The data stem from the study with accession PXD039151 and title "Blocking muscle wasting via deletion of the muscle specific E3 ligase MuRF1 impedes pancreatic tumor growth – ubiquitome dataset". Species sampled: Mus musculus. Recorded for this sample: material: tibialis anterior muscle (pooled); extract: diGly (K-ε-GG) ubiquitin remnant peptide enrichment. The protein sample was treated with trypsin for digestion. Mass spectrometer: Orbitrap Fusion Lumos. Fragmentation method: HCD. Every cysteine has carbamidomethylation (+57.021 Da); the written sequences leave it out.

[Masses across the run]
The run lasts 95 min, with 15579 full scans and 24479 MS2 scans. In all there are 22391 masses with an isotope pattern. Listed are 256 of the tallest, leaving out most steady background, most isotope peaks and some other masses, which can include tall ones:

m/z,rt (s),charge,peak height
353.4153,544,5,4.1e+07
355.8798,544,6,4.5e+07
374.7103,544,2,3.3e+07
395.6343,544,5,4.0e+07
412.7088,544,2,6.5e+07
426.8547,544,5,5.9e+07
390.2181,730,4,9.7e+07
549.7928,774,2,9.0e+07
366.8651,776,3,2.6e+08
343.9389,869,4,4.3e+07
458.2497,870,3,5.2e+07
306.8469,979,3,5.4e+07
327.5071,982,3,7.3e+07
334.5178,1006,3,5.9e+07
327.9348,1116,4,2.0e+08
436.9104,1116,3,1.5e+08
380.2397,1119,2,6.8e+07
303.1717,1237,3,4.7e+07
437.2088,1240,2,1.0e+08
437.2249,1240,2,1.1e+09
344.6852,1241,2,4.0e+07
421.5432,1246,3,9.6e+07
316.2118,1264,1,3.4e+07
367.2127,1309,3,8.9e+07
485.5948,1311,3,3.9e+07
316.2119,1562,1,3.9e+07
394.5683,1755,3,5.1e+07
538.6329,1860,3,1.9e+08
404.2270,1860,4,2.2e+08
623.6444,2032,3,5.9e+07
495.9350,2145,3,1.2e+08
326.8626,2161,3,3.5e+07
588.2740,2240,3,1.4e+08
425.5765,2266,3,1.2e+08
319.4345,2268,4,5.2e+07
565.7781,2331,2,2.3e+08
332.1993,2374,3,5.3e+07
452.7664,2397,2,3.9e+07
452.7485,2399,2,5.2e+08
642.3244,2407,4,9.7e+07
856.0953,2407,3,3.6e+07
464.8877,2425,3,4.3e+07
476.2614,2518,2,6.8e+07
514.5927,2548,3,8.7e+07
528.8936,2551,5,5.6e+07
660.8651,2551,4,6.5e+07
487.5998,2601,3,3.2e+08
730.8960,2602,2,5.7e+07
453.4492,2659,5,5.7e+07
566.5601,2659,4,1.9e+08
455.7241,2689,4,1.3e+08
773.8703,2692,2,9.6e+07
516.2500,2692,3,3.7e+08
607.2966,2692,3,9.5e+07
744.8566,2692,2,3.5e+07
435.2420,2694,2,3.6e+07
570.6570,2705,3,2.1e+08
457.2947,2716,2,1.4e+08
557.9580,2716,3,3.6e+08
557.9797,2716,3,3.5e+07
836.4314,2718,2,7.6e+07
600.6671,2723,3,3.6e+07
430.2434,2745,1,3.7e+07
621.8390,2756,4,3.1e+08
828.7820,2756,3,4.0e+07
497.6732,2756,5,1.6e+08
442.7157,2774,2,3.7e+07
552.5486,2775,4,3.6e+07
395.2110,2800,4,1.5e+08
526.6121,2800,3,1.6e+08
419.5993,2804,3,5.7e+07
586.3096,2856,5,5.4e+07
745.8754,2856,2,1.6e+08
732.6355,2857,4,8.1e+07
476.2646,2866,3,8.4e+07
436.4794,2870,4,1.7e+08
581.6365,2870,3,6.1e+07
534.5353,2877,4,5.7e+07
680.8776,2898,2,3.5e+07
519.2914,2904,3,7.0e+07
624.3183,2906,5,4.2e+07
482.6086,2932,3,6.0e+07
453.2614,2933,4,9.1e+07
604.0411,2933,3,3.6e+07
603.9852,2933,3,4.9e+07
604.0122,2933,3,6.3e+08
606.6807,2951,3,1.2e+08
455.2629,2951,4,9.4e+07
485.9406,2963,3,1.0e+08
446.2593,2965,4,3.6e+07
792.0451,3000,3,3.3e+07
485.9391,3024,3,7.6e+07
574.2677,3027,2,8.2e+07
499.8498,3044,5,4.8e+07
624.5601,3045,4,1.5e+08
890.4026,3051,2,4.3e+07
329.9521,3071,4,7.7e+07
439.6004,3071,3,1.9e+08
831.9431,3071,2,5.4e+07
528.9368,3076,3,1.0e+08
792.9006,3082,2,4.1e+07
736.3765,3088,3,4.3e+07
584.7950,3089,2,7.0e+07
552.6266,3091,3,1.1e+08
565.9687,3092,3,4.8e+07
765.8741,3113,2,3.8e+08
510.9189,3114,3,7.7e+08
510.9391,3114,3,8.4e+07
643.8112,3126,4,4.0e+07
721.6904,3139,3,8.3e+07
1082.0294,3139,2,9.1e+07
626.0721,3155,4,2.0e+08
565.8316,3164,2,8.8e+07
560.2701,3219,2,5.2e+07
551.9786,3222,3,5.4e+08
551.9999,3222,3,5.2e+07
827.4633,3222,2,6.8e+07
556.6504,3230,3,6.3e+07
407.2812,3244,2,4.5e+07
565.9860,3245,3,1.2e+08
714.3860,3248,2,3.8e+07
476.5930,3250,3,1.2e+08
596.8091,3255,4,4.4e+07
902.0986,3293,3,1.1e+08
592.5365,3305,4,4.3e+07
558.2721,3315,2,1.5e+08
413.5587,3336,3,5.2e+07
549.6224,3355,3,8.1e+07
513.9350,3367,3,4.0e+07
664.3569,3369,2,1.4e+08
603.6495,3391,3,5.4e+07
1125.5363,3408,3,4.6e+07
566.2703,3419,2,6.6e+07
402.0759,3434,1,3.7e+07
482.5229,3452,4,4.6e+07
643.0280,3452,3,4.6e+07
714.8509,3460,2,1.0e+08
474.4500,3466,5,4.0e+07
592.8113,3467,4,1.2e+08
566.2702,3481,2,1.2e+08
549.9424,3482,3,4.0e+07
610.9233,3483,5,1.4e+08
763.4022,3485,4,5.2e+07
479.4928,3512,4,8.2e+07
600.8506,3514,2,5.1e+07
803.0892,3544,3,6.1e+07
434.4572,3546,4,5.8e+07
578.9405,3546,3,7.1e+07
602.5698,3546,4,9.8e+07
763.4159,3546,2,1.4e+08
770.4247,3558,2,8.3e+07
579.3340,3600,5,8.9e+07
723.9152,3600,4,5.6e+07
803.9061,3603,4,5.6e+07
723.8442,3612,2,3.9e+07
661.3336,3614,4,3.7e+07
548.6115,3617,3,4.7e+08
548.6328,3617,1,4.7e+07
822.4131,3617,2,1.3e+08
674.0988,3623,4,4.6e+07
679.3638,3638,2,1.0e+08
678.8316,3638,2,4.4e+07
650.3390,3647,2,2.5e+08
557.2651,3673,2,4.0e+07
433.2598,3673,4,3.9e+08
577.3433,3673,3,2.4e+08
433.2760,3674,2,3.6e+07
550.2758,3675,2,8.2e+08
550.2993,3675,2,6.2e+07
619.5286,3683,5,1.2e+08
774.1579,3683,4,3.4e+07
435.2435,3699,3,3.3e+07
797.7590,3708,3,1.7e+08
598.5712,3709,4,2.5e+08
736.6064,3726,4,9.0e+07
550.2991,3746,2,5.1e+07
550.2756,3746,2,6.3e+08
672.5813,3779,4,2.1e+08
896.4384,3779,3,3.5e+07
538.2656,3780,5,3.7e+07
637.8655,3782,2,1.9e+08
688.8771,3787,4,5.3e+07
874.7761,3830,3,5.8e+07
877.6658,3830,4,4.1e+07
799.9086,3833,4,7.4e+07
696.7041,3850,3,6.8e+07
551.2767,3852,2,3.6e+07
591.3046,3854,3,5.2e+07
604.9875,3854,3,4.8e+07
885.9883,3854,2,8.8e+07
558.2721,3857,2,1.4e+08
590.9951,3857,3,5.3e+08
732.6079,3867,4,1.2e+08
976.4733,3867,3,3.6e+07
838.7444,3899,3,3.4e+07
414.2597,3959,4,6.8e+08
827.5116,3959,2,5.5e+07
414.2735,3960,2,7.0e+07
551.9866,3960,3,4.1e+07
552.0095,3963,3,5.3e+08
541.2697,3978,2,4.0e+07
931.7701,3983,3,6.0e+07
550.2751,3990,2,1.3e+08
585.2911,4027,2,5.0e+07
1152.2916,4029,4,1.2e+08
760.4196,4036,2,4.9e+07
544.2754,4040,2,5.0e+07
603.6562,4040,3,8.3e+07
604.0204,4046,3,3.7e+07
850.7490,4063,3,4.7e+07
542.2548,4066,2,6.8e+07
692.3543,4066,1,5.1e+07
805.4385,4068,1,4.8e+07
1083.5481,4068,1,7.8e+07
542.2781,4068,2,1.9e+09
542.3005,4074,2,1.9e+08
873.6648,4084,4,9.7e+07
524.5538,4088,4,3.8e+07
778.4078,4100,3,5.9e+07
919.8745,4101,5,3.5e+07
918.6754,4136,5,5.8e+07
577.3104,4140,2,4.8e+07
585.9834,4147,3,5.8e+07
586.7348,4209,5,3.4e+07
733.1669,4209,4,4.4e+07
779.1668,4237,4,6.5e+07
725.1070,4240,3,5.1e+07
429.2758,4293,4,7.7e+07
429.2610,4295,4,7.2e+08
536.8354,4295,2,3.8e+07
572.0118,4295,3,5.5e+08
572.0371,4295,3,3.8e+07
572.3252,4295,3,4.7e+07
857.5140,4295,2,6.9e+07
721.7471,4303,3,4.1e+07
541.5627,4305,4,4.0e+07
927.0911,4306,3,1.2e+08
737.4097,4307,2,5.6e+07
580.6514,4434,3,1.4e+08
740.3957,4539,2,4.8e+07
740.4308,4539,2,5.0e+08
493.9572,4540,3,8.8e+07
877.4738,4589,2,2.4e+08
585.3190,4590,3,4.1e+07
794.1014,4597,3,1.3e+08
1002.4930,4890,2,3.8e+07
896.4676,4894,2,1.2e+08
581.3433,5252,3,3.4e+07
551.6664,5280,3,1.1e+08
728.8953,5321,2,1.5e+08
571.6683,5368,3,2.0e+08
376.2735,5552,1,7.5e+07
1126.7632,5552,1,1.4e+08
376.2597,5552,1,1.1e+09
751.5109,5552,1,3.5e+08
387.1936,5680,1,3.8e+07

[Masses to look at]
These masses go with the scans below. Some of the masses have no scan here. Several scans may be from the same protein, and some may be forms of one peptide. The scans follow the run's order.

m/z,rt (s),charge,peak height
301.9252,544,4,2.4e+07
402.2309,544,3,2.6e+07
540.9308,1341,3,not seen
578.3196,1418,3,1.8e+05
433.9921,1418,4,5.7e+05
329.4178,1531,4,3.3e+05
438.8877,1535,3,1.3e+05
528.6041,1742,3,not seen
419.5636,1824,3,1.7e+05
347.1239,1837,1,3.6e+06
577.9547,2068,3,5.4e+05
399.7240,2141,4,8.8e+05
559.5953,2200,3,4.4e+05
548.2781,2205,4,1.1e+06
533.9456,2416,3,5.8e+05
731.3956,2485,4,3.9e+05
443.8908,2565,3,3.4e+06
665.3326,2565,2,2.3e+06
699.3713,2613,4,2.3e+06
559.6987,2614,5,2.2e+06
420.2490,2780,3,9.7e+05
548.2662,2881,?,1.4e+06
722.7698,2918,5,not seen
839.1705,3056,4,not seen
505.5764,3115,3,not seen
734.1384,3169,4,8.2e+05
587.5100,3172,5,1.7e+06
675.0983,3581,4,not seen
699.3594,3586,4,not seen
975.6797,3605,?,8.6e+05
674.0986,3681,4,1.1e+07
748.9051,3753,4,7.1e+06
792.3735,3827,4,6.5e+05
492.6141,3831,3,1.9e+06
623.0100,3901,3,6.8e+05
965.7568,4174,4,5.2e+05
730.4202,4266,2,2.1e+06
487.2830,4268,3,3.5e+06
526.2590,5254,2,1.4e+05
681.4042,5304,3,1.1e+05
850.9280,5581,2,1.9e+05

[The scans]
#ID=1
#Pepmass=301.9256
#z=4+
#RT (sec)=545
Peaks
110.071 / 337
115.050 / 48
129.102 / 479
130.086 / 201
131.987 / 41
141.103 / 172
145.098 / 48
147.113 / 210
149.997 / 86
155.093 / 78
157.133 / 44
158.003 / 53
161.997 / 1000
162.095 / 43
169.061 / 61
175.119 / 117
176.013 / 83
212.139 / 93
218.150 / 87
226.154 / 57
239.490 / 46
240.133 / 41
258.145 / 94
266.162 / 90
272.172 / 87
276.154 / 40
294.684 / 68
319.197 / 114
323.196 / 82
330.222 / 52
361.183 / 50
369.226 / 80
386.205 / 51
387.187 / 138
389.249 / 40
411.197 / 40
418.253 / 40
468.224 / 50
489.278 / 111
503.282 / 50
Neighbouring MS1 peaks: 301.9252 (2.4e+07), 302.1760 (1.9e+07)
Hits: {"HKPPK[GG]VQEK": 0.90, "HK[GG]PPKVQEK": 0.10}
From: Alpha-actinin-2 (Actn2, Q9JI91) (or a close relative)
What each peak is, assuming the first:
mz,ion
110.071,H immonium
129.102,y1-H2O
130.086,y1-NH3
147.113,y1
258.145,y2-H2O
266.162,b2
276.154,y2
386.205,y3-H2O
387.187,y3-NH3
503.282,y4

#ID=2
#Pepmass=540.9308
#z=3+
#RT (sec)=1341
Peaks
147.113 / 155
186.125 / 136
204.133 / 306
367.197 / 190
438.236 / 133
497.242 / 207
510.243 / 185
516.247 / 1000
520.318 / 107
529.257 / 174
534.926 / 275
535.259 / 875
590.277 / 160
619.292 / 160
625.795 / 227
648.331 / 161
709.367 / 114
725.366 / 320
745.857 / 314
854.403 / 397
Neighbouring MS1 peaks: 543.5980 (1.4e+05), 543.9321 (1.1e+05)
Hits: {"QK[GG]ASTHETWAYGK": 0.99}
From: Alpha-actinin-2 (Actn2, Q9JI91)
What each peak is:
mz,ion
147.113,y1
186.125,y2-H2O
204.133,y2
367.197,y3
438.236,y4
534.926,precursor-H2O+++
535.259,precursor-NH3+++
590.277,y10++
619.292,b10-NH3++
625.795,y11++
725.366,y6
854.403,y7

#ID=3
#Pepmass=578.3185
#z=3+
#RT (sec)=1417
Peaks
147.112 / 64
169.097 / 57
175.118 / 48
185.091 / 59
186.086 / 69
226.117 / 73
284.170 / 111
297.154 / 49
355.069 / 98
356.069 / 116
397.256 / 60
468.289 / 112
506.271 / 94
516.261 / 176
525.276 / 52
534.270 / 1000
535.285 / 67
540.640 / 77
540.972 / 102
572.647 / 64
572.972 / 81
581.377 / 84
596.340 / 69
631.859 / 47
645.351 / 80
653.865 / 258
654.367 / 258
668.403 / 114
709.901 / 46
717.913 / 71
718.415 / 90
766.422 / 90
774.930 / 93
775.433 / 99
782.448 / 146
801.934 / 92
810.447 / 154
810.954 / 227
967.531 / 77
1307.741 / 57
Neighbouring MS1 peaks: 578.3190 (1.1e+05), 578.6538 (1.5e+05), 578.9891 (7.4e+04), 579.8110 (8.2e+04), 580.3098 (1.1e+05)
Hits: {"[Acetyl]-AANKPK[GG]GQNSLALHK": 0.98}
From: Ras-related protein Ral-A (Rala, P63321)
What each peak is:
mz,ion
147.112,y1
185.091,b2
284.170,y2
397.256,y3
468.289,y4
506.271,b5-H2O
525.276,int. PK[GG]GQ
572.647,precursor-NH3+++
581.377,y5
596.340,y10-H2O++
645.351,y11-NH3++
653.865,y11++
654.367,y11++ isotope
668.403,y6
717.913,y12++
718.415,y12++ isotope
766.422,b6
774.930,y13++
775.433,y13++ isotope
782.448,y7
801.934,y14-NH3++
810.447,y14++
810.954,y14++ isotope
967.531,y9

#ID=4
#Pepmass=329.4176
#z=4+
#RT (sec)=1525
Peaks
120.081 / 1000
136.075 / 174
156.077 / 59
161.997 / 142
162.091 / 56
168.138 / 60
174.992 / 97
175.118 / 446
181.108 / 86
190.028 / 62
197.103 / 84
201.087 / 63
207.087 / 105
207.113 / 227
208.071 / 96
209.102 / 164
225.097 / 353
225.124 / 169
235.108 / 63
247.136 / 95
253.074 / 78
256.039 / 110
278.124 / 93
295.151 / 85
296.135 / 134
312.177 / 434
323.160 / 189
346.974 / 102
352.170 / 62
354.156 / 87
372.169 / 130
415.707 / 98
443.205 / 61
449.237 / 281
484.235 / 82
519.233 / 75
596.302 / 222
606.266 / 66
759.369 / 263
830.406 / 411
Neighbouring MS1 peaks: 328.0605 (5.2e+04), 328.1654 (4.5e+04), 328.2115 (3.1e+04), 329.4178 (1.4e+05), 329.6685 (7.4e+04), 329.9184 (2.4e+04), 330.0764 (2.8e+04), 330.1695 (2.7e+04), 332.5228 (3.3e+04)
Hits: {"IFSHAYFHHR": 0.99}
From: MOB-like protein phocein (Mob4, Q6PEB6)
What each peak is:
mz,ion
120.081,F immonium
136.075,Y immonium
175.118,y1
181.108,int. HA-CO
197.103,int. SH-CO
207.087,int. SH-H2O
207.113,int. FS-CO
209.102,int. HA
225.097,int. SH
225.124,y3++
235.108,int. FS
278.124,int. SHA-H2O
295.151,y2-NH3
296.135,int. SHA
312.177,y2
323.160,y7+++
352.170,y8+++
354.156,int. FSH-H2O
372.169,int. FSH
415.707,y6++
443.205,int. FSHA
449.237,y3
484.235,y7++
519.233,int. HAYF
596.302,y4
759.369,y5
830.406,y6

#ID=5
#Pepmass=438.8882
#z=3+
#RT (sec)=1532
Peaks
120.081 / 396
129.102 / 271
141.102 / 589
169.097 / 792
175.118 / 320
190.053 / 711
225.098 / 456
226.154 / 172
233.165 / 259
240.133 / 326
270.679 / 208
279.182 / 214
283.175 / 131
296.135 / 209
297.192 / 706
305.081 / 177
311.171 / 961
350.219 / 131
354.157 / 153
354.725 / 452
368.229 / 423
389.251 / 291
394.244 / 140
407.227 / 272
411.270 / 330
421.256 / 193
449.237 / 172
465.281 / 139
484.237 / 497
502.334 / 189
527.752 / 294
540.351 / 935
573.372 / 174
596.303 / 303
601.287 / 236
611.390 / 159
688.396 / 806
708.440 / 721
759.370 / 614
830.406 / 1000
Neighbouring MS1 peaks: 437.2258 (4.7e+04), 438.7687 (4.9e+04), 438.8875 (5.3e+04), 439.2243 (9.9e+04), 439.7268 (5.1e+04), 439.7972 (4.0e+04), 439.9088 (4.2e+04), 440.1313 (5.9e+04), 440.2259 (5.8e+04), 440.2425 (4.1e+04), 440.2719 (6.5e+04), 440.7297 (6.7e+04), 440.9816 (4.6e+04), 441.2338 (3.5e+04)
The same neutral mass as scan 4, at another charge and at about the same time. Shared peaks include scan 4's y1, y3, y4, y5, y6 and y7++.
Hits: {"IFSHAYFHHR": 0.99}
From: MOB-like protein phocein (Mob4, Q6PEB6)
What each peak is:
mz,ion
120.081,F immonium
175.118,y1
233.165,a2
296.135,int. SHA
449.237,y3
484.237,y7++
527.752,y8++
596.303,y4
601.287,y9++
759.370,y5
830.406,y6

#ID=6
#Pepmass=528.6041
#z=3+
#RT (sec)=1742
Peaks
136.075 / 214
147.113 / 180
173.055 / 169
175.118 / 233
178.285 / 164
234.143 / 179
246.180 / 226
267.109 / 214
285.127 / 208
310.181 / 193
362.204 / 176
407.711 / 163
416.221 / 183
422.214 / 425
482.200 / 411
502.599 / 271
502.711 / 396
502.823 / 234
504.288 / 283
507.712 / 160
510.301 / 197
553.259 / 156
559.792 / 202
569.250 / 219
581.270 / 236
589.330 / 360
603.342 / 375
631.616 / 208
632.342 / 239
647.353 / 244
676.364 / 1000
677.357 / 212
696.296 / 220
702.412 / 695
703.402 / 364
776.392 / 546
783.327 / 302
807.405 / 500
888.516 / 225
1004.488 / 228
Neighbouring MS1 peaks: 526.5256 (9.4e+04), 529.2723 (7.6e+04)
Hits: {"HESQVDSVVK[GG]DVK": 0.95}
From: Receptor expression-enhancing protein 5 (Reep5, Q60870)
What each peak is:
mz,ion
147.113,y1
246.180,y2
267.109,b2
482.200,b4
581.270,b5
603.342,y4
696.296,b6
702.412,y5
783.327,b7
888.516,y7

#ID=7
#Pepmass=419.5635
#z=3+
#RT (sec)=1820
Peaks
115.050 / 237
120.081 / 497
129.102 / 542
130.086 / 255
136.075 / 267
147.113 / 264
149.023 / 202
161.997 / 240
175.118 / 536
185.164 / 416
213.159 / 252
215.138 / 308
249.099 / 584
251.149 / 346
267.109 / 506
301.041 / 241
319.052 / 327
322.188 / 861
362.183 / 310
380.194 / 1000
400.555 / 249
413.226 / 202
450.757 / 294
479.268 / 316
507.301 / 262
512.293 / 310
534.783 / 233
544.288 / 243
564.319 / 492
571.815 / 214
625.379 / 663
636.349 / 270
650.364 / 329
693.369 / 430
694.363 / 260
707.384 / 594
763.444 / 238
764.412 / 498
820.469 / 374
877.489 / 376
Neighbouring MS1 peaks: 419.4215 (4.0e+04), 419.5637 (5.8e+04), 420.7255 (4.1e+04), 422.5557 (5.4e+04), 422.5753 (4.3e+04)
Hits: {"LEHLAEK[GG]FR": 0.99}
From: Alpha-actinin-2 (Actn2, Q9JI91)
What each peak is:
mz,ion
120.081,F immonium
175.118,y1
215.138,a2
322.188,y2
362.183,b3-H2O
380.194,b3
564.319,b5
693.369,b6
764.412,y5
877.489,y6

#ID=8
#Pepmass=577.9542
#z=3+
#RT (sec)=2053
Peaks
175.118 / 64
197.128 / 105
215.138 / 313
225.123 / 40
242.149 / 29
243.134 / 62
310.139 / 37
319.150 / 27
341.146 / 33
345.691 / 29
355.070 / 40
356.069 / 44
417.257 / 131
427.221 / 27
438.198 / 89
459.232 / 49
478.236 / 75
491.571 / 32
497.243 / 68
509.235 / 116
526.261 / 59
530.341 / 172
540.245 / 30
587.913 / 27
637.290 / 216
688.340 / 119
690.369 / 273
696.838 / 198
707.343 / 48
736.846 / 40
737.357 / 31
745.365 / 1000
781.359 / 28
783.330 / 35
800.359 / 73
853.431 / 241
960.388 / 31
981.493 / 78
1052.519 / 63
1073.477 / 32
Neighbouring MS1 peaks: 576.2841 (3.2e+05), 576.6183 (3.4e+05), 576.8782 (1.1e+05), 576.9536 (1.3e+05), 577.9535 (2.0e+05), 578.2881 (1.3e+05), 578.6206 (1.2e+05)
Hits: {"ELPPDQAQYCIK[GG]R": 0.99}
From: Alpha-actinin-2 (Actn2, Q9JI91)
What each peak is:
mz,ion
175.118,y1
215.138,a2
225.123,b2-H2O
243.134,b2
310.139,int. PPD
341.146,int. PDQ
345.691,y4++
417.257,y2
427.221,y5++
438.198,int. PPDQ
497.243,y11+++
509.235,int. PPDQA
530.341,y3
540.245,int. PDQAQ
637.290,int. PPDQAQ
690.369,y4
696.838,y10++
736.846,y11-NH3++
745.365,y11++
853.431,y5
981.493,y6

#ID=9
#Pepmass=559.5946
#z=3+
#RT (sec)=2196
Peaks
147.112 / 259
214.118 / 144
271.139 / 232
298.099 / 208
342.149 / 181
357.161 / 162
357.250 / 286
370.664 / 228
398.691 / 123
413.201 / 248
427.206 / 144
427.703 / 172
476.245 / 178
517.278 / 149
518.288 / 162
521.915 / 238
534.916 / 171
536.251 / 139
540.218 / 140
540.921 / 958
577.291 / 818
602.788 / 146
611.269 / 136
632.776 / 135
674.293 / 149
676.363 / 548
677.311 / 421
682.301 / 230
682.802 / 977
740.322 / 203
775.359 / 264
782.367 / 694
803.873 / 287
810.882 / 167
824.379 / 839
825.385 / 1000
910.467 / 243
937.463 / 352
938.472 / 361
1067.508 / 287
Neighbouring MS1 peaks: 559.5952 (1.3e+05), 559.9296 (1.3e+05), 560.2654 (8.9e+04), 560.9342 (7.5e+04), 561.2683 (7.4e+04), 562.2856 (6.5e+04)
Hits: {"AK[GG]CHEIFCCPLK": 0.99}
From: Fibroblast growth factor 13 (Fgf13, A0A067XG51)
What each peak is:
mz,ion
147.112,y1
357.250,y3
370.664,b5++
427.206,b6++
517.278,y4
611.269,b4
677.311,y5
682.301,y10++
740.322,b5
824.379,y6
937.463,y7
938.472,y7 isotope

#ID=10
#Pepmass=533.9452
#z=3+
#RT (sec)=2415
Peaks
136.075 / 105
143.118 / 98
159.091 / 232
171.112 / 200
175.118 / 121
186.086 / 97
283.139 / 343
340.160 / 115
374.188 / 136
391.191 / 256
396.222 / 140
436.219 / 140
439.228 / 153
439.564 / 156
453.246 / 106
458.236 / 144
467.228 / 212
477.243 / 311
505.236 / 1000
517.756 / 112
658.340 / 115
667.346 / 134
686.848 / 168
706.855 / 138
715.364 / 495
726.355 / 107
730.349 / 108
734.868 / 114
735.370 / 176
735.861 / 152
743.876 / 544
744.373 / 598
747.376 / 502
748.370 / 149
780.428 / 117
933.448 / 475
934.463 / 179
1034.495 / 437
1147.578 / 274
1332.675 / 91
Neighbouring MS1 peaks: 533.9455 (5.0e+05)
Hits: {"LGPGQLTWK[GG]NSER": 0.99}
From: Rhomboid domain-containing protein 3 (Rhbdd3, Q8BP97)
What each peak is:
mz,ion
143.118,a2
159.091,W immonium
171.112,b2
175.118,y1
186.086,int. GQ
283.139,int. PGQ
340.160,int. GPGQ
374.188,y5++
391.191,y3
396.222,int. PGQL
436.219,b5-NH3
453.246,b5
467.228,y6++
477.243,y11+++
505.236,y4
517.756,y7++
706.855,y11-NH3++
715.364,y11++
730.349,y5-NH3
734.868,y12-H2O++
735.370,y12-NH3++
743.876,y12++
744.373,y12++ isotope
747.376,y5
933.448,y6
1034.495,y7
1147.578,y8
1332.675,y10

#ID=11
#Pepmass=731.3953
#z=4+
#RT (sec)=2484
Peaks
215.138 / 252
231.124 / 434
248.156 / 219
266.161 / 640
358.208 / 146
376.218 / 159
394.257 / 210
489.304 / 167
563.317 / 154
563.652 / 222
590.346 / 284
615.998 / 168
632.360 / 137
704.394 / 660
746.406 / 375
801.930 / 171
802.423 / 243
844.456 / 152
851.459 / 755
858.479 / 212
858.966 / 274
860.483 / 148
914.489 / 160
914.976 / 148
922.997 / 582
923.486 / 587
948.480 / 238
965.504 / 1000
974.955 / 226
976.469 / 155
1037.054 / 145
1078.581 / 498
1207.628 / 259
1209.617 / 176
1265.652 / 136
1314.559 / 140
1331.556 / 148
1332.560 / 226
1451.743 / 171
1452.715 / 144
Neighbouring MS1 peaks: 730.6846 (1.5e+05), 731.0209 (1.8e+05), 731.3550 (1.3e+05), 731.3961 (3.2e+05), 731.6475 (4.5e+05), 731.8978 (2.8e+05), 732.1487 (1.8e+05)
Hits: {"KHKPPKVQEK[GG]CQLEINFNTLQTK": 0.60, "KHKPPK[GG]VQEKCQLEINFNTLQTK": 0.40}
From: Alpha-actinin-2 (Actn2, Q9JI91)
What each peak is, assuming the first:
mz,ion
215.138,int. TL
248.156,y2
266.161,b2
358.208,b9+++
376.218,y3
394.257,b3
489.304,y4
590.346,y5
704.394,y6
801.930,b12++
851.459,y7
858.479,b13++
914.489,b14-NH3++
922.997,b14++
948.480,y8-NH3
965.504,y8
1078.581,y9
1207.628,y10
1265.652,b20-NH3++

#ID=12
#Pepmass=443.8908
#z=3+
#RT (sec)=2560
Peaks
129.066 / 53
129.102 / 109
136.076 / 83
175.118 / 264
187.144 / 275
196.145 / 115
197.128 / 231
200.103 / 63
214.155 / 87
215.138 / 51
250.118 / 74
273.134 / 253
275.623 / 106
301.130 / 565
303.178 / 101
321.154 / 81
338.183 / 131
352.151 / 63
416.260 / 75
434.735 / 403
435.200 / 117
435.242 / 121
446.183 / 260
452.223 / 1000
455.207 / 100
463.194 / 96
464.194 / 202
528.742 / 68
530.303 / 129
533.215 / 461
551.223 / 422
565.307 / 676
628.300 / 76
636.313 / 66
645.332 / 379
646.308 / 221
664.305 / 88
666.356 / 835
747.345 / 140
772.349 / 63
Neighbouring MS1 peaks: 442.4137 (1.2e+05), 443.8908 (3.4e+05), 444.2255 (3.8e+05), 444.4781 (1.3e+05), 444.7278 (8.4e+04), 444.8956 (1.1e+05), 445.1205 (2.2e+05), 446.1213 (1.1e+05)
Hits: {"HYYSITINYR": 0.99}
From: 26S proteasome non-ATPase regulatory subunit 14 (Psmd14, O35593)
What each peak is:
mz,ion
136.076,Y immonium
175.118,y1
187.144,int. IT-CO
197.128,int. IT-H2O
215.138,int. IT
273.134,a2
301.130,b2
321.154,y2-NH3
338.183,y2
435.200,y3-NH3
446.183,b3-H2O
452.223,y3
464.194,b3
533.215,b4-H2O
551.223,b4
565.307,y4
636.313,a5
664.305,b5
666.356,y5
747.345,b6-H2O

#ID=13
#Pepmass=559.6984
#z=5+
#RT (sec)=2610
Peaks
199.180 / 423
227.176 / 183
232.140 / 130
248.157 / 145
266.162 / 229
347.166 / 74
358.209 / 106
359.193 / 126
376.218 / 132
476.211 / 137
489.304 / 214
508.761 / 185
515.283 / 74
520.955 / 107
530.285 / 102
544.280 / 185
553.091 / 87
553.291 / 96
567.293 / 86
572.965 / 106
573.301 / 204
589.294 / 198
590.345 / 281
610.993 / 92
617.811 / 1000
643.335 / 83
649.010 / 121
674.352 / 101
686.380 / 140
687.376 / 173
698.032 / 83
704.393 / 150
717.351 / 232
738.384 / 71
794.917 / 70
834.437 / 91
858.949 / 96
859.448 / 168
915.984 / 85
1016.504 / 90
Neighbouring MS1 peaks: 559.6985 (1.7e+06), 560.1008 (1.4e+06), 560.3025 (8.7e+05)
Hits: {"HKPPKVQEK[GG]CQLEINFNTLQTK": 0.50, "HKPPK[GG]VQEKCQLEINFNTLQTK": 0.35}
From: Alpha-actinin-2 (Actn2, Q9JI91) (or a close relative)
What each peak is, assuming the first:
mz,ion
248.157,y2
266.162,b2
358.209,y3-H2O
359.193,y3-NH3
376.218,y3
489.304,y4
572.965,b13+++
573.301,b13+++ isotope
590.345,y5
686.380,y6-H2O
687.376,y6-NH3
704.393,y6
834.437,y7-NH3
858.949,b13++
859.448,b13++ isotope

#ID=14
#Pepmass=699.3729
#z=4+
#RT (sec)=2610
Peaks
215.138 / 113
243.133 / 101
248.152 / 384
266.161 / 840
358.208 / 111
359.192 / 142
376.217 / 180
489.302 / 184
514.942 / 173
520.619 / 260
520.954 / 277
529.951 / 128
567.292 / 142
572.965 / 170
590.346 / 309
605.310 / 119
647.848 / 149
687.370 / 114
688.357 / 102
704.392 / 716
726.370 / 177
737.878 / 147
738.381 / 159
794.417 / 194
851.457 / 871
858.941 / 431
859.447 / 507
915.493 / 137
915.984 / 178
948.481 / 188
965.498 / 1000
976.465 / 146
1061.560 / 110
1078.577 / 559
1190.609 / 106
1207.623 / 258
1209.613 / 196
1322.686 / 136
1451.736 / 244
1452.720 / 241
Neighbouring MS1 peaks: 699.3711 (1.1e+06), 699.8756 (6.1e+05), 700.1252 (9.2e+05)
Hits: {"HKPPKVQEK[GG]CQLEINFNTLQTK": 0.55, "HKPPK[GG]VQEKCQLEINFNTLQTK": 0.30}
From: Alpha-actinin-2 (Actn2, Q9JI91) (or a close relative)
What each peak is, assuming the first:
mz,ion
215.138,int. TL
243.133,int. LE
248.152,b2-H2O
266.161,b2
358.208,y3-H2O
359.192,y3-NH3
376.217,y3
489.302,y4
529.951,b12+++
572.965,b13+++
590.346,y5
687.370,y6-NH3
704.392,y6
737.878,b11++
738.381,b11++ isotope
794.417,b12++
851.457,y7
858.941,b13++
859.447,b13++ isotope
915.493,b14++
948.481,y8-NH3
965.498,y8
1061.560,y9-NH3
1078.577,y9
1190.609,y10-NH3
1207.623,y10

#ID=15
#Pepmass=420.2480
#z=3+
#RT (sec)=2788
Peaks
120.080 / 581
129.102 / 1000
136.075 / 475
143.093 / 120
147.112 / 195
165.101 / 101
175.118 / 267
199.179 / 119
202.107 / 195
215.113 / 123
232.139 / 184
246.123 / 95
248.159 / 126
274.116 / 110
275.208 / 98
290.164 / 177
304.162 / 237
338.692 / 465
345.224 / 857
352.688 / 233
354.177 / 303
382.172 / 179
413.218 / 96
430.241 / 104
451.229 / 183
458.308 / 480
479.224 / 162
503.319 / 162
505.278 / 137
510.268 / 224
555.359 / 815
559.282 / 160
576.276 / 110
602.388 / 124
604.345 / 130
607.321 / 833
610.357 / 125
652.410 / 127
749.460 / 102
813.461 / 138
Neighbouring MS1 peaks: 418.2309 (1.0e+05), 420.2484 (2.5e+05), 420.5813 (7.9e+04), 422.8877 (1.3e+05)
Hits: {"GGD[Dehydrated]GIKPPPIIGR": 0.75}
From: Obg-like ATPase 1 (Ola1, Q9CZ30), if the peptide is right
What each peak is:
mz,ion
175.118,y1
215.113,y2-NH3
232.139,y2
304.162,b7++
345.224,y3
352.688,b8++
354.177,a5
382.172,b5
458.308,y4
510.268,b6
555.359,y5
607.321,b7
652.410,y6
749.460,y7

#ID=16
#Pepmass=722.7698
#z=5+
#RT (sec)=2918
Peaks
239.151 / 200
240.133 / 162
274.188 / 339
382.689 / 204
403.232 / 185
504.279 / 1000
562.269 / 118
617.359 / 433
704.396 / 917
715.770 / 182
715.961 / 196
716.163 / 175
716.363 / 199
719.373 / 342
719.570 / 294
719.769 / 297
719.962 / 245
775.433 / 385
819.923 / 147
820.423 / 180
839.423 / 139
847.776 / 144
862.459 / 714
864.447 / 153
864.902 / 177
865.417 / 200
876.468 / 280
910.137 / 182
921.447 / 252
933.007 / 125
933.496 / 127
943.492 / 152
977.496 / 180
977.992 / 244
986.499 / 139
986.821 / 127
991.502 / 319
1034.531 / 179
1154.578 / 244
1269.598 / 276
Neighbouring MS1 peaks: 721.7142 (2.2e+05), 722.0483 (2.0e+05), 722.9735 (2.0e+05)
Hits: {"QKASTHETWAYGKEQILLQKDYESASLTEVR": 0.99}
From: Alpha-actinin-2 (Actn2, Q9JI91)
What each peak is:
mz,ion
239.151,b2-H2O
240.133,b2-NH3
274.188,y2
382.689,b7-H2O++
403.232,y3
504.279,y4
562.269,b10-NH3++
617.359,y5
704.396,y6
719.373,precursor-NH3^5
719.570,precursor-NH3^5 isotope
719.769,precursor-NH3^5 2nd isotope
775.433,y7
819.923,y14++
820.423,y14++ isotope
847.776,y22+++
862.459,y8
864.902,b15-NH3++
865.417,b8-H2O
876.468,y15++
921.447,b16-NH3++
933.007,y16++
943.492,y24+++
977.496,b17-H2O++
977.992,b17-NH3++
986.499,b17++
991.502,y9
1034.531,b18-NH3++
1154.578,y10
1269.598,y11

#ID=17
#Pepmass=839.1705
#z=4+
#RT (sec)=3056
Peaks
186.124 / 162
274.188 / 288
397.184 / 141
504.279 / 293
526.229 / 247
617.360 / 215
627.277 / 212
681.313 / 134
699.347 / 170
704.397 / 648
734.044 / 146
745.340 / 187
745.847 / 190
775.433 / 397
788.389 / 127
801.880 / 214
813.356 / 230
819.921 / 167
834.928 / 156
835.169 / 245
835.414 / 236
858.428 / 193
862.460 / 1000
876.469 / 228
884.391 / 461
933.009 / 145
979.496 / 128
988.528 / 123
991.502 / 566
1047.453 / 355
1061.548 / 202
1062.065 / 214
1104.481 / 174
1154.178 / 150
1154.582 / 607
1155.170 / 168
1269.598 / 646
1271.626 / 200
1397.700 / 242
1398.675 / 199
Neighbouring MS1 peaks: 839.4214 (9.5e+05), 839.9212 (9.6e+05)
Compared with scan 16, this peptide measures about 256.16 Da lighter. The peaks in common include scan 16's y7, y8, y9, y10, y11, y14++, y15++ and y16++. Shifted by that mass, divided by the ion's charge: that scan's b17++ to 858.428 (b15++ here).
Hits: {"ASTHETWAYGKEQILLQKDYESASLTEVR": 0.99}
From: Alpha-actinin-2 (Actn2, Q9JI91)
What each peak is:
mz,ion
186.124,int. GK
274.188,y2
397.184,b4
504.279,y4
526.229,b5
617.360,y5
627.277,b6
681.313,b12++
699.347,y12++
704.397,y6
734.044,b19+++
745.340,b13++
745.847,b13++ isotope
775.433,y7
788.389,b20+++
801.880,b14++
813.356,b7
819.921,y14++
834.928,precursor-NH3++++
858.428,b15++
862.460,y8
876.469,y15++
884.391,b8
933.009,y16++
988.528,y17-NH3++
991.502,y9
1047.453,b9
1061.548,y18++
1104.481,b10
1154.582,y10
1269.598,y11
1397.700,y12

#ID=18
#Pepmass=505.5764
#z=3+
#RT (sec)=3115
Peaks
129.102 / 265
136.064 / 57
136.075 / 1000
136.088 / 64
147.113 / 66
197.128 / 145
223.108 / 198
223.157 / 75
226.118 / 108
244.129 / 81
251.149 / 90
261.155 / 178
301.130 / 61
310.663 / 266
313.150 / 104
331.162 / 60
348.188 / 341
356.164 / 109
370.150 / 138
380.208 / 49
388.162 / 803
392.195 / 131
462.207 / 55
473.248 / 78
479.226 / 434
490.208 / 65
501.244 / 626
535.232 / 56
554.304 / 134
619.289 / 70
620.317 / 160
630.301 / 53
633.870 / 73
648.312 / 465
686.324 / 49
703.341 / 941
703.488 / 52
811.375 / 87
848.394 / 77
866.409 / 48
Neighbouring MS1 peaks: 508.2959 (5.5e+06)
Hits: no peptide assigned

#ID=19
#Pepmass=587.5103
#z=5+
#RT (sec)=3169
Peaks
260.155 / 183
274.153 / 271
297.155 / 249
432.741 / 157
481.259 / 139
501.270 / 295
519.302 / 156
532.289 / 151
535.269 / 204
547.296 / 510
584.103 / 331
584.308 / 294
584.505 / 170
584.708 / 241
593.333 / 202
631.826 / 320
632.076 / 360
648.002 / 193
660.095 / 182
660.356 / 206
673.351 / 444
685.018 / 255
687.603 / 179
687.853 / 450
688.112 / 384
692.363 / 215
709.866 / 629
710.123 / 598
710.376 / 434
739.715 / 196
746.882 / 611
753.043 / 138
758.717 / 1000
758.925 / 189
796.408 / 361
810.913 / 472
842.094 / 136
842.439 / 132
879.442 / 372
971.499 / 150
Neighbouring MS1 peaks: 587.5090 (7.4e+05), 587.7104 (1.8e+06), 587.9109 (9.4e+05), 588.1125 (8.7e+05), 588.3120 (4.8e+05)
Hits: {"PAQLHIGFQALHQFCALHNQPPRPR": 0.99}
From: Ubiquitin-like modifier-activating enzyme 1 (Uba1, Q02053)
What each peak is:
mz,ion
274.153,b5++
297.155,b3
432.741,b8++
481.259,b13+++
501.270,y8++
519.302,a5
532.289,b10++
547.296,b5
584.103,precursor-NH3^5
584.308,precursor-NH3^5 isotope
584.505,precursor-NH3^5 2nd isotope
584.708,precursor-NH3^5 3rd isotope
593.333,y10++
648.002,y16+++
673.351,y11++
739.715,y18+++
746.882,y12++
758.717,y19+++
796.408,y20+++
810.913,y13++
842.094,y21+++
879.442,y14++
971.499,y16++

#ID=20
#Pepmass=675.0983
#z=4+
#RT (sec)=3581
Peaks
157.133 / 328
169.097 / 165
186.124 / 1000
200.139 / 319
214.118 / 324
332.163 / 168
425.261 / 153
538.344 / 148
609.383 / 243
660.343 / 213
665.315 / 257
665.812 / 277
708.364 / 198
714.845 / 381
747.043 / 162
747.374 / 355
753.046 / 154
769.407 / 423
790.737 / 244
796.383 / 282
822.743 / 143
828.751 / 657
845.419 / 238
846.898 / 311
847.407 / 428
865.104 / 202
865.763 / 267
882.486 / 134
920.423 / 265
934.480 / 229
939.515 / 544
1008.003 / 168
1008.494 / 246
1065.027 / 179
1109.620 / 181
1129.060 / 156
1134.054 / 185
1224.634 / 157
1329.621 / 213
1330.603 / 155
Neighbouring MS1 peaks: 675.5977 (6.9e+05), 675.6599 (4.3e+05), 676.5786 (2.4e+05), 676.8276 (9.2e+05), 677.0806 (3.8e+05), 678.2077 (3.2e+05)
Hits: {"NVNIQNFHTSW[Trp->Kynurenin]KDGLGLCALIHR": 0.80}
From: Alpha-actinin-2 (Actn2, Q9JI91), if the peptide is right
What each peak is:
mz,ion
186.124,a2
214.118,b2
425.261,y3
538.344,y4
609.383,y5
753.046,y19+++
769.407,y6
790.737,y20+++
828.751,y21+++
882.486,y7
934.480,y16++
939.515,y8
1008.003,y17++
1065.027,y18++
1109.620,y10
1129.060,y19++
1224.634,y11

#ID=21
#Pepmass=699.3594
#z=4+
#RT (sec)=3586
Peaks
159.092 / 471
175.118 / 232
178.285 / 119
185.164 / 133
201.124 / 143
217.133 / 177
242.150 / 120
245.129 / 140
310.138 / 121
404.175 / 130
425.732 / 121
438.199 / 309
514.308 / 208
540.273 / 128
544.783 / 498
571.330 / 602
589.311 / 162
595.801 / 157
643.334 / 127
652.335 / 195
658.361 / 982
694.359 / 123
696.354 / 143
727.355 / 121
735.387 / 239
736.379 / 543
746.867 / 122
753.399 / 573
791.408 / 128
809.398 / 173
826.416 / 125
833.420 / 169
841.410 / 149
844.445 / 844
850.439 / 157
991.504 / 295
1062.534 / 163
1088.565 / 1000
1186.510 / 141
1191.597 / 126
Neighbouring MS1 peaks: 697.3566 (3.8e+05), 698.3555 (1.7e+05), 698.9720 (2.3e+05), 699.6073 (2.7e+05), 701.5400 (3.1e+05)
Hits: {"QLLHNFPPDQLTSSGAPFWSGPK[GG]R": 0.99}
From: Ubiquitin-like modifier-activating enzyme 1 (Uba1, Q02053)
What each peak is:
mz,ion
159.092,W immonium
175.118,y1
217.133,int. FP-CO
242.150,b2
245.129,int. FP
310.138,int. PPD
425.732,b7++
438.199,int. PPDQ
514.308,y3
544.783,y8++
571.330,y4
589.311,b5-NH3
595.801,b10++
643.334,b11-H2O++
652.335,b11++
658.361,y5
694.359,b12-NH3++
735.387,b6-H2O
736.379,b6-NH3
753.399,b6
809.398,b15-H2O++
826.416,y6-H2O
833.420,b7-NH3
844.445,y6
991.504,y7
1062.534,b9
1088.565,y8

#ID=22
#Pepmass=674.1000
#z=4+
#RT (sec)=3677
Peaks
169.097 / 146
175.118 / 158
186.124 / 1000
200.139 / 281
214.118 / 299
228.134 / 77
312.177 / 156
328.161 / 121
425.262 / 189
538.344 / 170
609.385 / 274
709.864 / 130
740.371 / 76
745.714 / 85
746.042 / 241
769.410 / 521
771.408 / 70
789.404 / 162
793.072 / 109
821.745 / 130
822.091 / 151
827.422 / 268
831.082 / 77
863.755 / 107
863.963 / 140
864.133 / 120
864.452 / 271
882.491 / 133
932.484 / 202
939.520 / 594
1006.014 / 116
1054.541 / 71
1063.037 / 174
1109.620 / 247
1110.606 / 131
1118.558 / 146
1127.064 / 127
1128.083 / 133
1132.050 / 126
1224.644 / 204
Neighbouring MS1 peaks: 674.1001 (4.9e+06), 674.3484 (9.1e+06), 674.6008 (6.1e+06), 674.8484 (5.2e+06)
Hits: {"NVNIQNFHTSWKDGLGLCALIHR": 0.99}
From: Alpha-actinin-2 (Actn2, Q9JI91)
What each peak is:
mz,ion
175.118,y1
186.124,a2
200.139,int. NI-CO
214.118,b2
228.134,int. NI
312.177,y2
328.161,b3
425.262,y3
538.344,y4
609.385,y5
769.410,y6
789.404,y20+++
827.422,y21+++
863.963,y15++
882.491,y7
932.484,y16++
939.520,y8
1006.014,y17++
1063.037,y18++
1109.620,y10
1118.558,y19-NH3++
1127.064,y19++
1224.644,y11

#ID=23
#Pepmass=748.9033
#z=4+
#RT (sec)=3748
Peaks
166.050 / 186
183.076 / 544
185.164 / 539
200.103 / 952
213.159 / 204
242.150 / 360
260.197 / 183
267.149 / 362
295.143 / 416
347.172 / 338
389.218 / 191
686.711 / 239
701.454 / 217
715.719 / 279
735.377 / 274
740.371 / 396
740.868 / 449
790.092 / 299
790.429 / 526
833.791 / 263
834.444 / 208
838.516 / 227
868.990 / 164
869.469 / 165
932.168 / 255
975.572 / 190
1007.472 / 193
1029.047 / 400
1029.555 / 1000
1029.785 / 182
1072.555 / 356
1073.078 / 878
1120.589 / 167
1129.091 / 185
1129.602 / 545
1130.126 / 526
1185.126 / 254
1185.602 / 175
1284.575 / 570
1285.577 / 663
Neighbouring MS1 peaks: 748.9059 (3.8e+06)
Hits: {"AQFFLQLSPSHYALLHYHHGAVTLLK picked at isotope +1": 0.40}
From: ER membrane protein complex subunit 1 (Emc1, Q8C7X2), if the peptide is right
What each peak is:
mz,ion
183.076,b2-NH3
200.103,b2
260.197,y2
347.172,b3
389.218,int. FLQ
701.454,y7
735.377,b6
838.516,y8
975.572,y9
1029.047,y18++
1029.555,y18++ isotope
1072.555,y19++
1120.589,y20-NH3++

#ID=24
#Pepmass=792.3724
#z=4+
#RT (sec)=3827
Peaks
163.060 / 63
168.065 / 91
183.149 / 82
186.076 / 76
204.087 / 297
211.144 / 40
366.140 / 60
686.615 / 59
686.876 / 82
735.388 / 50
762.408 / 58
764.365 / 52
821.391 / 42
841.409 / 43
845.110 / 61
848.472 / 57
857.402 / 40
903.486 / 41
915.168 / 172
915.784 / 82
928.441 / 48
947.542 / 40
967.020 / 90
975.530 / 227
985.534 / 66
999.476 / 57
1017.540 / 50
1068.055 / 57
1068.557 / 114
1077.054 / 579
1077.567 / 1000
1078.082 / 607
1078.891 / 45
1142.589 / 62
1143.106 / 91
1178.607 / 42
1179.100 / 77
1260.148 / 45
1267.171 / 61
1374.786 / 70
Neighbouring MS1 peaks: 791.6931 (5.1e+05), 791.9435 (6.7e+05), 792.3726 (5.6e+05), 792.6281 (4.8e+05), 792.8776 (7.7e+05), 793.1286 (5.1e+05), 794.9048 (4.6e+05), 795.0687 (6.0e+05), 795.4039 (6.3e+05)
Hits: {"NSFN[Glycan:HexNAc2Hex5]ISNLLVLHLSHNK": 0.90}
From: Prolargin (Prelp, Q9JK53)
What each peak is:
mz,ion
168.065,ox HexNAc-2H2O
186.076,ox HexNAc-H2O
204.087,ox HexNAc
366.140,ox HexHexNAc
735.388,y6
848.472,y7
947.542,y8
975.530,Y0++
1077.054,Y1++
1178.607,Y2++
1179.100,Y2++ isotope
1374.786,y12

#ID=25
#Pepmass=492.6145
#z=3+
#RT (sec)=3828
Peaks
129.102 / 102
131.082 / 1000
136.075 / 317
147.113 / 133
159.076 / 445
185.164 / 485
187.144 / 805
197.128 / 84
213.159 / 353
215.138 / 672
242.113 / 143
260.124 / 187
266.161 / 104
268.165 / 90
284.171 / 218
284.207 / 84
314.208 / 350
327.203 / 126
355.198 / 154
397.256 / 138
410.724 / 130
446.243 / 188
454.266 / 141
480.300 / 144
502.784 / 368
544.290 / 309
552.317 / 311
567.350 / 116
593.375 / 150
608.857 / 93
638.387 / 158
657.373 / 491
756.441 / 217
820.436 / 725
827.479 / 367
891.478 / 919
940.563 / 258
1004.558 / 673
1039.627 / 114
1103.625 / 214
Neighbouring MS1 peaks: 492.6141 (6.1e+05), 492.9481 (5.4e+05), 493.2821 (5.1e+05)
Hits: {"SATLVLAYLM[Oxidation]IHK": 0.99}
From: Dual specificity phosphatase 29 (Dusp29, Q8BK84)
What each peak is:
mz,ion
129.102,y1-H2O
131.082,a2
136.075,Y immonium
147.113,y1
159.076,b2
185.164,int. LV-CO
187.144,int. TL-CO
197.128,int. TL-H2O
213.159,int. LV
215.138,int. TL
242.113,b3-H2O
260.124,b3
266.161,y2-H2O
284.171,y2
314.208,int. TLV
355.198,b4-H2O
397.256,y3
410.724,y6++
446.243,y7++
454.266,b5-H2O
502.784,y8++
544.290,y4
552.317,y9++
567.350,b6-H2O
593.375,y5-CH4SO
608.857,y10++
638.387,b7-H2O
657.373,y5
756.441,y6-CH4SO
820.436,y6
827.479,y7-CH4SO
891.478,y7
940.563,y8-CH4SO
1004.558,y8
1039.627,y9-CH4SO
1103.625,y9

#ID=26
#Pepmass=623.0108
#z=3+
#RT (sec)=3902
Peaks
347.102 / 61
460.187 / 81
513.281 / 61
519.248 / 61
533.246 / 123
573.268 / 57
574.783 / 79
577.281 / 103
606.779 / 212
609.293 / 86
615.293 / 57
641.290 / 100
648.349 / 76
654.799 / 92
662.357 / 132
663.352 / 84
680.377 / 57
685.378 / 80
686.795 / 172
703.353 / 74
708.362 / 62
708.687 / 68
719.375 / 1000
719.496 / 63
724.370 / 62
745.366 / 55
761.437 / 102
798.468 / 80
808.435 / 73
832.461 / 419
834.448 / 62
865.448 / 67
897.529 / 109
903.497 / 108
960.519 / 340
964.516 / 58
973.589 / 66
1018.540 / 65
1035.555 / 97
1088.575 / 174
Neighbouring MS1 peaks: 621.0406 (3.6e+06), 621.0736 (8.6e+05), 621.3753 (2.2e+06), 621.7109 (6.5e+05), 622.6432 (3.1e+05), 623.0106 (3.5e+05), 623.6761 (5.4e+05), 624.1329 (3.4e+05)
Hits: {"QKYFLVGAGAIGCELLK": 0.90}
From: Ubiquitin-like modifier-activating enzyme 1 (Uba1, Q02053) (or a close relative)
What each peak is:
mz,ion
347.102,int. GCE
460.187,int. IGCE
662.357,y5
663.352,b5-NH3
680.377,b5
719.375,y6
761.437,b6-H2O
832.461,y7
903.497,y8
960.519,y9
964.516,b9
1018.540,b10-NH3
1035.555,b10
1088.575,y11

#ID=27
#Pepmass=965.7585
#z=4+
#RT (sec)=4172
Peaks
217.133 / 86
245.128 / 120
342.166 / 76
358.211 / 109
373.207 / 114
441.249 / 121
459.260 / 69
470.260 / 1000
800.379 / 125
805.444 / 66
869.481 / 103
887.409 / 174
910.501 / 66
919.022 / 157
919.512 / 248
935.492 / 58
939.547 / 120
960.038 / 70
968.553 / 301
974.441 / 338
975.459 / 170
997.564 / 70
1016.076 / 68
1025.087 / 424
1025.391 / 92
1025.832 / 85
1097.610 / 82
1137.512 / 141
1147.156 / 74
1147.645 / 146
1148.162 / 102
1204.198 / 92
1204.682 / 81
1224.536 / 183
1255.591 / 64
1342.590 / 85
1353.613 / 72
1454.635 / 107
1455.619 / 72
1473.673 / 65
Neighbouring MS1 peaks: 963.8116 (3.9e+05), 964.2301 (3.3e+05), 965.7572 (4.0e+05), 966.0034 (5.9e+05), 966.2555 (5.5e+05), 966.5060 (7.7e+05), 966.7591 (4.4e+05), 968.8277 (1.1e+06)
Hits: {"KPLLESGTLGTK[GG]GNVQVVIPFLTESYSSSQDPPEK": 0.90}
From: Ubiquitin-like modifier-activating enzyme 1 (Uba1, Q02053)
What each peak is:
mz,ion
217.133,int. PF-CO
245.128,int. PF
358.211,int. IPF
373.207,y3
459.260,int. PFLT
470.260,y4
800.379,y7
805.444,b15++
869.481,b16++
887.409,y8
910.501,b17-NH3++
919.022,b17++
939.547,b9
960.038,b18-NH3++
968.553,b18++
974.441,y9
1016.076,b19-H2O++
1025.087,b19++
1097.610,b11
1137.512,y10
1147.156,b21++
1224.536,y11
1454.635,y13

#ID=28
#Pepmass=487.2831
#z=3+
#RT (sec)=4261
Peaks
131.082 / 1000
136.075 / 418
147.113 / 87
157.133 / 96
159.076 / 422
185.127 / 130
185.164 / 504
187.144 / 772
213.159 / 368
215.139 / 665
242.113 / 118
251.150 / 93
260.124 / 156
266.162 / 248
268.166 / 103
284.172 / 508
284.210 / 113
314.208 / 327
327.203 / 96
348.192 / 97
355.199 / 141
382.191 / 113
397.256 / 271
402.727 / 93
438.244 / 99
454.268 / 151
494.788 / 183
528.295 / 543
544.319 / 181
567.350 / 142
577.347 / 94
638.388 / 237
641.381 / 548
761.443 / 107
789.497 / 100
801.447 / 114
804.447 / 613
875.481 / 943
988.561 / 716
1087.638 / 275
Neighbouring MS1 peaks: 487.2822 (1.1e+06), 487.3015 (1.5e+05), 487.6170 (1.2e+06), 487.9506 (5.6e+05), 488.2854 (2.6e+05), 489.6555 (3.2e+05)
Relative to scan 25, the neutral mass is about 15.99 Da lighter. The peaks in common include that scan's b2, b3, y1, y2 and y3. Moved by the same mass, divided by the ion's charge: scan 25's y4 to 528.295, y5 to 641.381, y6 to 804.447, y6++ to 402.727, y7 to 875.481.
Hits: {"SATLVLAYLMIHK": 0.99}
From: Dual specificity phosphatase 29 (Dusp29, Q8BK84)
What each peak is:
mz,ion
131.082,a2
136.075,Y immonium
147.113,y1
157.133,int. LA-CO
159.076,b2
185.127,int. LA
185.164,int. LV-CO
187.144,int. TL-CO
213.159,int. LV
215.139,int. TL
242.113,b3-H2O
251.150,int. IH
260.124,b3
266.162,y2-H2O
284.172,y2
314.208,int. TLV
348.192,int. LAY
355.199,b4-H2O
382.191,int. MIH
397.256,y3
402.727,y6++
438.244,y7++
454.268,b5-H2O
494.788,y8++
528.295,y4
544.319,y9++
567.350,b6-H2O
638.388,b7-H2O
641.381,y5
801.447,b8-H2O
804.447,y6
875.481,y7
988.561,y8
1087.638,y9

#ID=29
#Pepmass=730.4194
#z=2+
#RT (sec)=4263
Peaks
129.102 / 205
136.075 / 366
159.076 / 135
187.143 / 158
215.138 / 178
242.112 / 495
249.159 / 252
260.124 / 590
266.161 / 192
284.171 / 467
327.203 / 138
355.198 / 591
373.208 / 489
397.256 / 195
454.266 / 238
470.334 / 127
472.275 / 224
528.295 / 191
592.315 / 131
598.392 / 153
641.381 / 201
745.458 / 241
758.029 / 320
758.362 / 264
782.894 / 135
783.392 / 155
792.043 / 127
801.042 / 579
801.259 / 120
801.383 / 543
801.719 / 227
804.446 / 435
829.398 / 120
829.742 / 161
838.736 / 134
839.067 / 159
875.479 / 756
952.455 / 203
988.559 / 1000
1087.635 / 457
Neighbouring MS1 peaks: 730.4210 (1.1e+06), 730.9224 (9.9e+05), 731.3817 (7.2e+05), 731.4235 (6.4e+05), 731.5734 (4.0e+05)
The same neutral mass as scan 28, in a different charge state and at about the same time. Shared peaks include that scan's y2, y3, y4, y5, y6, y7, y8 and y9.
Hits: {"SATLVLAYLMIHK": 0.99}
From: Dual specificity phosphatase 29 (Dusp29, Q8BK84)
What each peak is:
mz,ion
129.102,y1-H2O
136.075,Y immonium
159.076,b2
187.143,int. TL-CO
215.138,int. TL
242.112,b3-H2O
260.124,b3
266.161,y2-H2O
284.171,y2
355.198,b4-H2O
373.208,b4
397.256,y3
454.266,b5-H2O
472.275,b5
528.295,y4
641.381,y5
804.446,y6
875.479,y7
988.559,y8
1087.635,y9

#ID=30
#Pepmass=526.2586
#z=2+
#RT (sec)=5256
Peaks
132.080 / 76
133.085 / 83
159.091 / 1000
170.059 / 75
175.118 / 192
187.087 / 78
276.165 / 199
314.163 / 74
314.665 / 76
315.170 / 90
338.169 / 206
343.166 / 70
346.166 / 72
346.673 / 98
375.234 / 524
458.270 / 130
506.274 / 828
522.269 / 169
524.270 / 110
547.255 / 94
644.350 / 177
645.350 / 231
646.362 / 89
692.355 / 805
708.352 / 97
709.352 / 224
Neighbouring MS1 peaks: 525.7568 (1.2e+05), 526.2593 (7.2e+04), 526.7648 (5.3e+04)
Hits: {"[Acetyl]-MVSWMISR": 0.90}
From: Receptor expression-enhancing protein 3 (Reep3, Q99KK1)
What each peak is:
mz,ion
159.091,W immonium
175.118,y1
338.169,y5-NH3++
375.234,y3
506.274,y4
692.355,y5

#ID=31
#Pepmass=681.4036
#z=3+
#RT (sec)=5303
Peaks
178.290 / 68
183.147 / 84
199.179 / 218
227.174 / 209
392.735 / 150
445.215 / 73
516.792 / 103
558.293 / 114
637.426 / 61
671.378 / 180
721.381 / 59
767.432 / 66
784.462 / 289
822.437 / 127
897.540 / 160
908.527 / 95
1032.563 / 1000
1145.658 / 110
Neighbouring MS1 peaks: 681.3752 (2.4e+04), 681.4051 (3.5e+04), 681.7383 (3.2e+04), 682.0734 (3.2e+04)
Hits: {"IILPSLM[Oxidation]LLPLTW[Trp->Kynurenin]LSSPK": 0.35}
From: NADH-ubiquinone oxidoreductase chain 4 (Mtnd4, P03911), if the peptide is right
What each peak is:
mz,ion
199.179,a2
227.174,b2
516.792,y9++
558.293,int. PSLM[Oxidation]L
637.426,b6
671.378,int. PSLM[Oxidation]LL
721.381,y6
784.462,b7
822.437,y7
897.540,b8
908.527,y16++
1032.563,y9
1145.658,y10

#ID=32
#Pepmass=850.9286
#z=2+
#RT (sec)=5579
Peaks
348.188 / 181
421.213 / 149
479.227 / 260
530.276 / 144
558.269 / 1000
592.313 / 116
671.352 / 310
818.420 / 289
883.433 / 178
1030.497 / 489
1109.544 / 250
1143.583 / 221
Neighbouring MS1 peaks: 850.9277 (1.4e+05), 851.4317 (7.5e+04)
Hits: {"ACVQVLDPK[GG]SQWR": 0.85}
From: Chitinase domain-containing protein 1 (Chid1, Q922Q9)
What each peak is:
mz,ion
530.276,a5
558.269,b5
671.352,b6
818.420,y5
883.433,b8
1030.497,y7
1143.583,y8

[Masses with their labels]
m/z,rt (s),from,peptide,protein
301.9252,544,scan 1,HKPPK[GG]VQEK (site uncertain),Actn2 (or a close relative)
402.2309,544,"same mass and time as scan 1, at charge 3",HKPPK[GG]VQEK (site uncertain),Actn2 (or a close relative)
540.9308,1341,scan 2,QK[GG]ASTHETWAYGK,Actn2
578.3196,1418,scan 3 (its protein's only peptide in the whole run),[Acetyl]-AANKPK[GG]GQNSLALHK,Rala (rests on one peptide)
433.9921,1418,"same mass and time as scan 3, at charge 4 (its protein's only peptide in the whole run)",[Acetyl]-AANKPK[GG]GQNSLALHK,Rala (rests on one peptide)
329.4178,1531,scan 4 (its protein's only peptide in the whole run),IFSHAYFHHR,Mob4 (rests on one peptide)
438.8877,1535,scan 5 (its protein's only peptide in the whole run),IFSHAYFHHR,Mob4 (rests on one peptide)
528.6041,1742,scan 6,HESQVDSVVK[GG]DVK,Reep5
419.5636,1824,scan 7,LEHLAEK[GG]FR,Actn2
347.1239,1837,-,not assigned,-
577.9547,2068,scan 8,ELPPDQAQYCIK[GG]R,Actn2
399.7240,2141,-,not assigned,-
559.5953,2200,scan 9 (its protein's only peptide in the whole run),AK[GG]CHEIFCCPLK,Fgf13 (rests on one peptide)
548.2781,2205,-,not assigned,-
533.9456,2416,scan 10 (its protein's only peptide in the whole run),LGPGQLTWK[GG]NSER,Rhbdd3 (rests on one peptide)
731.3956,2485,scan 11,KHKPPKVQEK[GG]CQLEINFNTLQTK (site uncertain),Actn2
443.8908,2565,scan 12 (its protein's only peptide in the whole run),HYYSITINYR,Psmd14 (rests on one peptide)
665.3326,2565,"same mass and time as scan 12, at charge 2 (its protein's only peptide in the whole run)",HYYSITINYR,Psmd14 (rests on one peptide)
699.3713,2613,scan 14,HKPPKVQEK[GG]CQLEINFNTLQTK (site uncertain),Actn2 (or a close relative)
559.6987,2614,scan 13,HKPPKVQEK[GG]CQLEINFNTLQTK (site uncertain),Actn2 (or a close relative)
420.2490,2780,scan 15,GGD[Dehydrated]GIKPPPIIGR (uncertain),"Ola1, if the peptide is right"
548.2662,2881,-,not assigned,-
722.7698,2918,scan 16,QKASTHETWAYGKEQILLQKDYESASLTEVR,Actn2
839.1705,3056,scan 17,ASTHETWAYGKEQILLQKDYESASLTEVR,Actn2
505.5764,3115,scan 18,not assigned,-
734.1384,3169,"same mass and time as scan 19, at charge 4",PAQLHIGFQALHQFCALHNQPPRPR,Uba1
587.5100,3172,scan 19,PAQLHIGFQALHQFCALHNQPPRPR,Uba1
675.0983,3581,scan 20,NVNIQNFHTSW[Trp->Kynurenin]KDGLGLCALIHR (uncertain),"Actn2, if the peptide is right"
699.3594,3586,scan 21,QLLHNFPPDQLTSSGAPFWSGPK[GG]R,Uba1
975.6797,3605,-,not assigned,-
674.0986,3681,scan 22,NVNIQNFHTSWKDGLGLCALIHR,Actn2
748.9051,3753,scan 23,AQFFLQLSPSHYALLHYHHGAVTLLK picked at isotope +1 (only a guess),"Emc1, if the peptide is right"
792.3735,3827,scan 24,NSFN[Glycan:HexNAc2Hex5]ISNLLVLHLSHNK,Prelp
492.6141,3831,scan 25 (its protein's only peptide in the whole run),SATLVLAYLM[Oxidation]IHK,Dusp29 (rests on one peptide)
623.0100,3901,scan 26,QKYFLVGAGAIGCELLK,Uba1 (or a close relative)
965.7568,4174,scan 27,KPLLESGTLGTK[GG]GNVQVVIPFLTESYSSSQDPPEK,Uba1
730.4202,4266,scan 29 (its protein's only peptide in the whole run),SATLVLAYLMIHK,Dusp29 (rests on one peptide)
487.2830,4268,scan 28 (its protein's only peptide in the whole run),SATLVLAYLMIHK,Dusp29 (rests on one peptide)
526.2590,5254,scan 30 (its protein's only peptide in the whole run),[Acetyl]-MVSWMISR,Reep3 (rests on one peptide)
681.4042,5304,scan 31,IILPSLM[Oxidation]LLPLTW[Trp->Kynurenin]LSSPK (only a guess),"Mtnd4, if the peptide is right"
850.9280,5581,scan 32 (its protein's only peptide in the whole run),ACVQVLDPK[GG]SQWR,Chid1 (rests on one peptide)

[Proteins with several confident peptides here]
- Scans 1, 2, 7, 8, 11, 13, 14, 16, 17 and 22: 9 peptides of Alpha-actinin-2 (Actn2, Q9JI91). These scans cover residues 170-192, 329-351, 399-438 and 853-865 of its 894 residues. 2 of the peptides could also come from a close relative. Scan 20 may belong here too.
- Scans 19, 21, 26 and 27: 4 peptides of Ubiquitin-like modifier-activating enzyme 1 (Uba1, Q02053). These scans cover residues 326-350, 469-485, 593-627 and 724-747 of its 1058 residues. 1 of the peptides could also come from a close relative.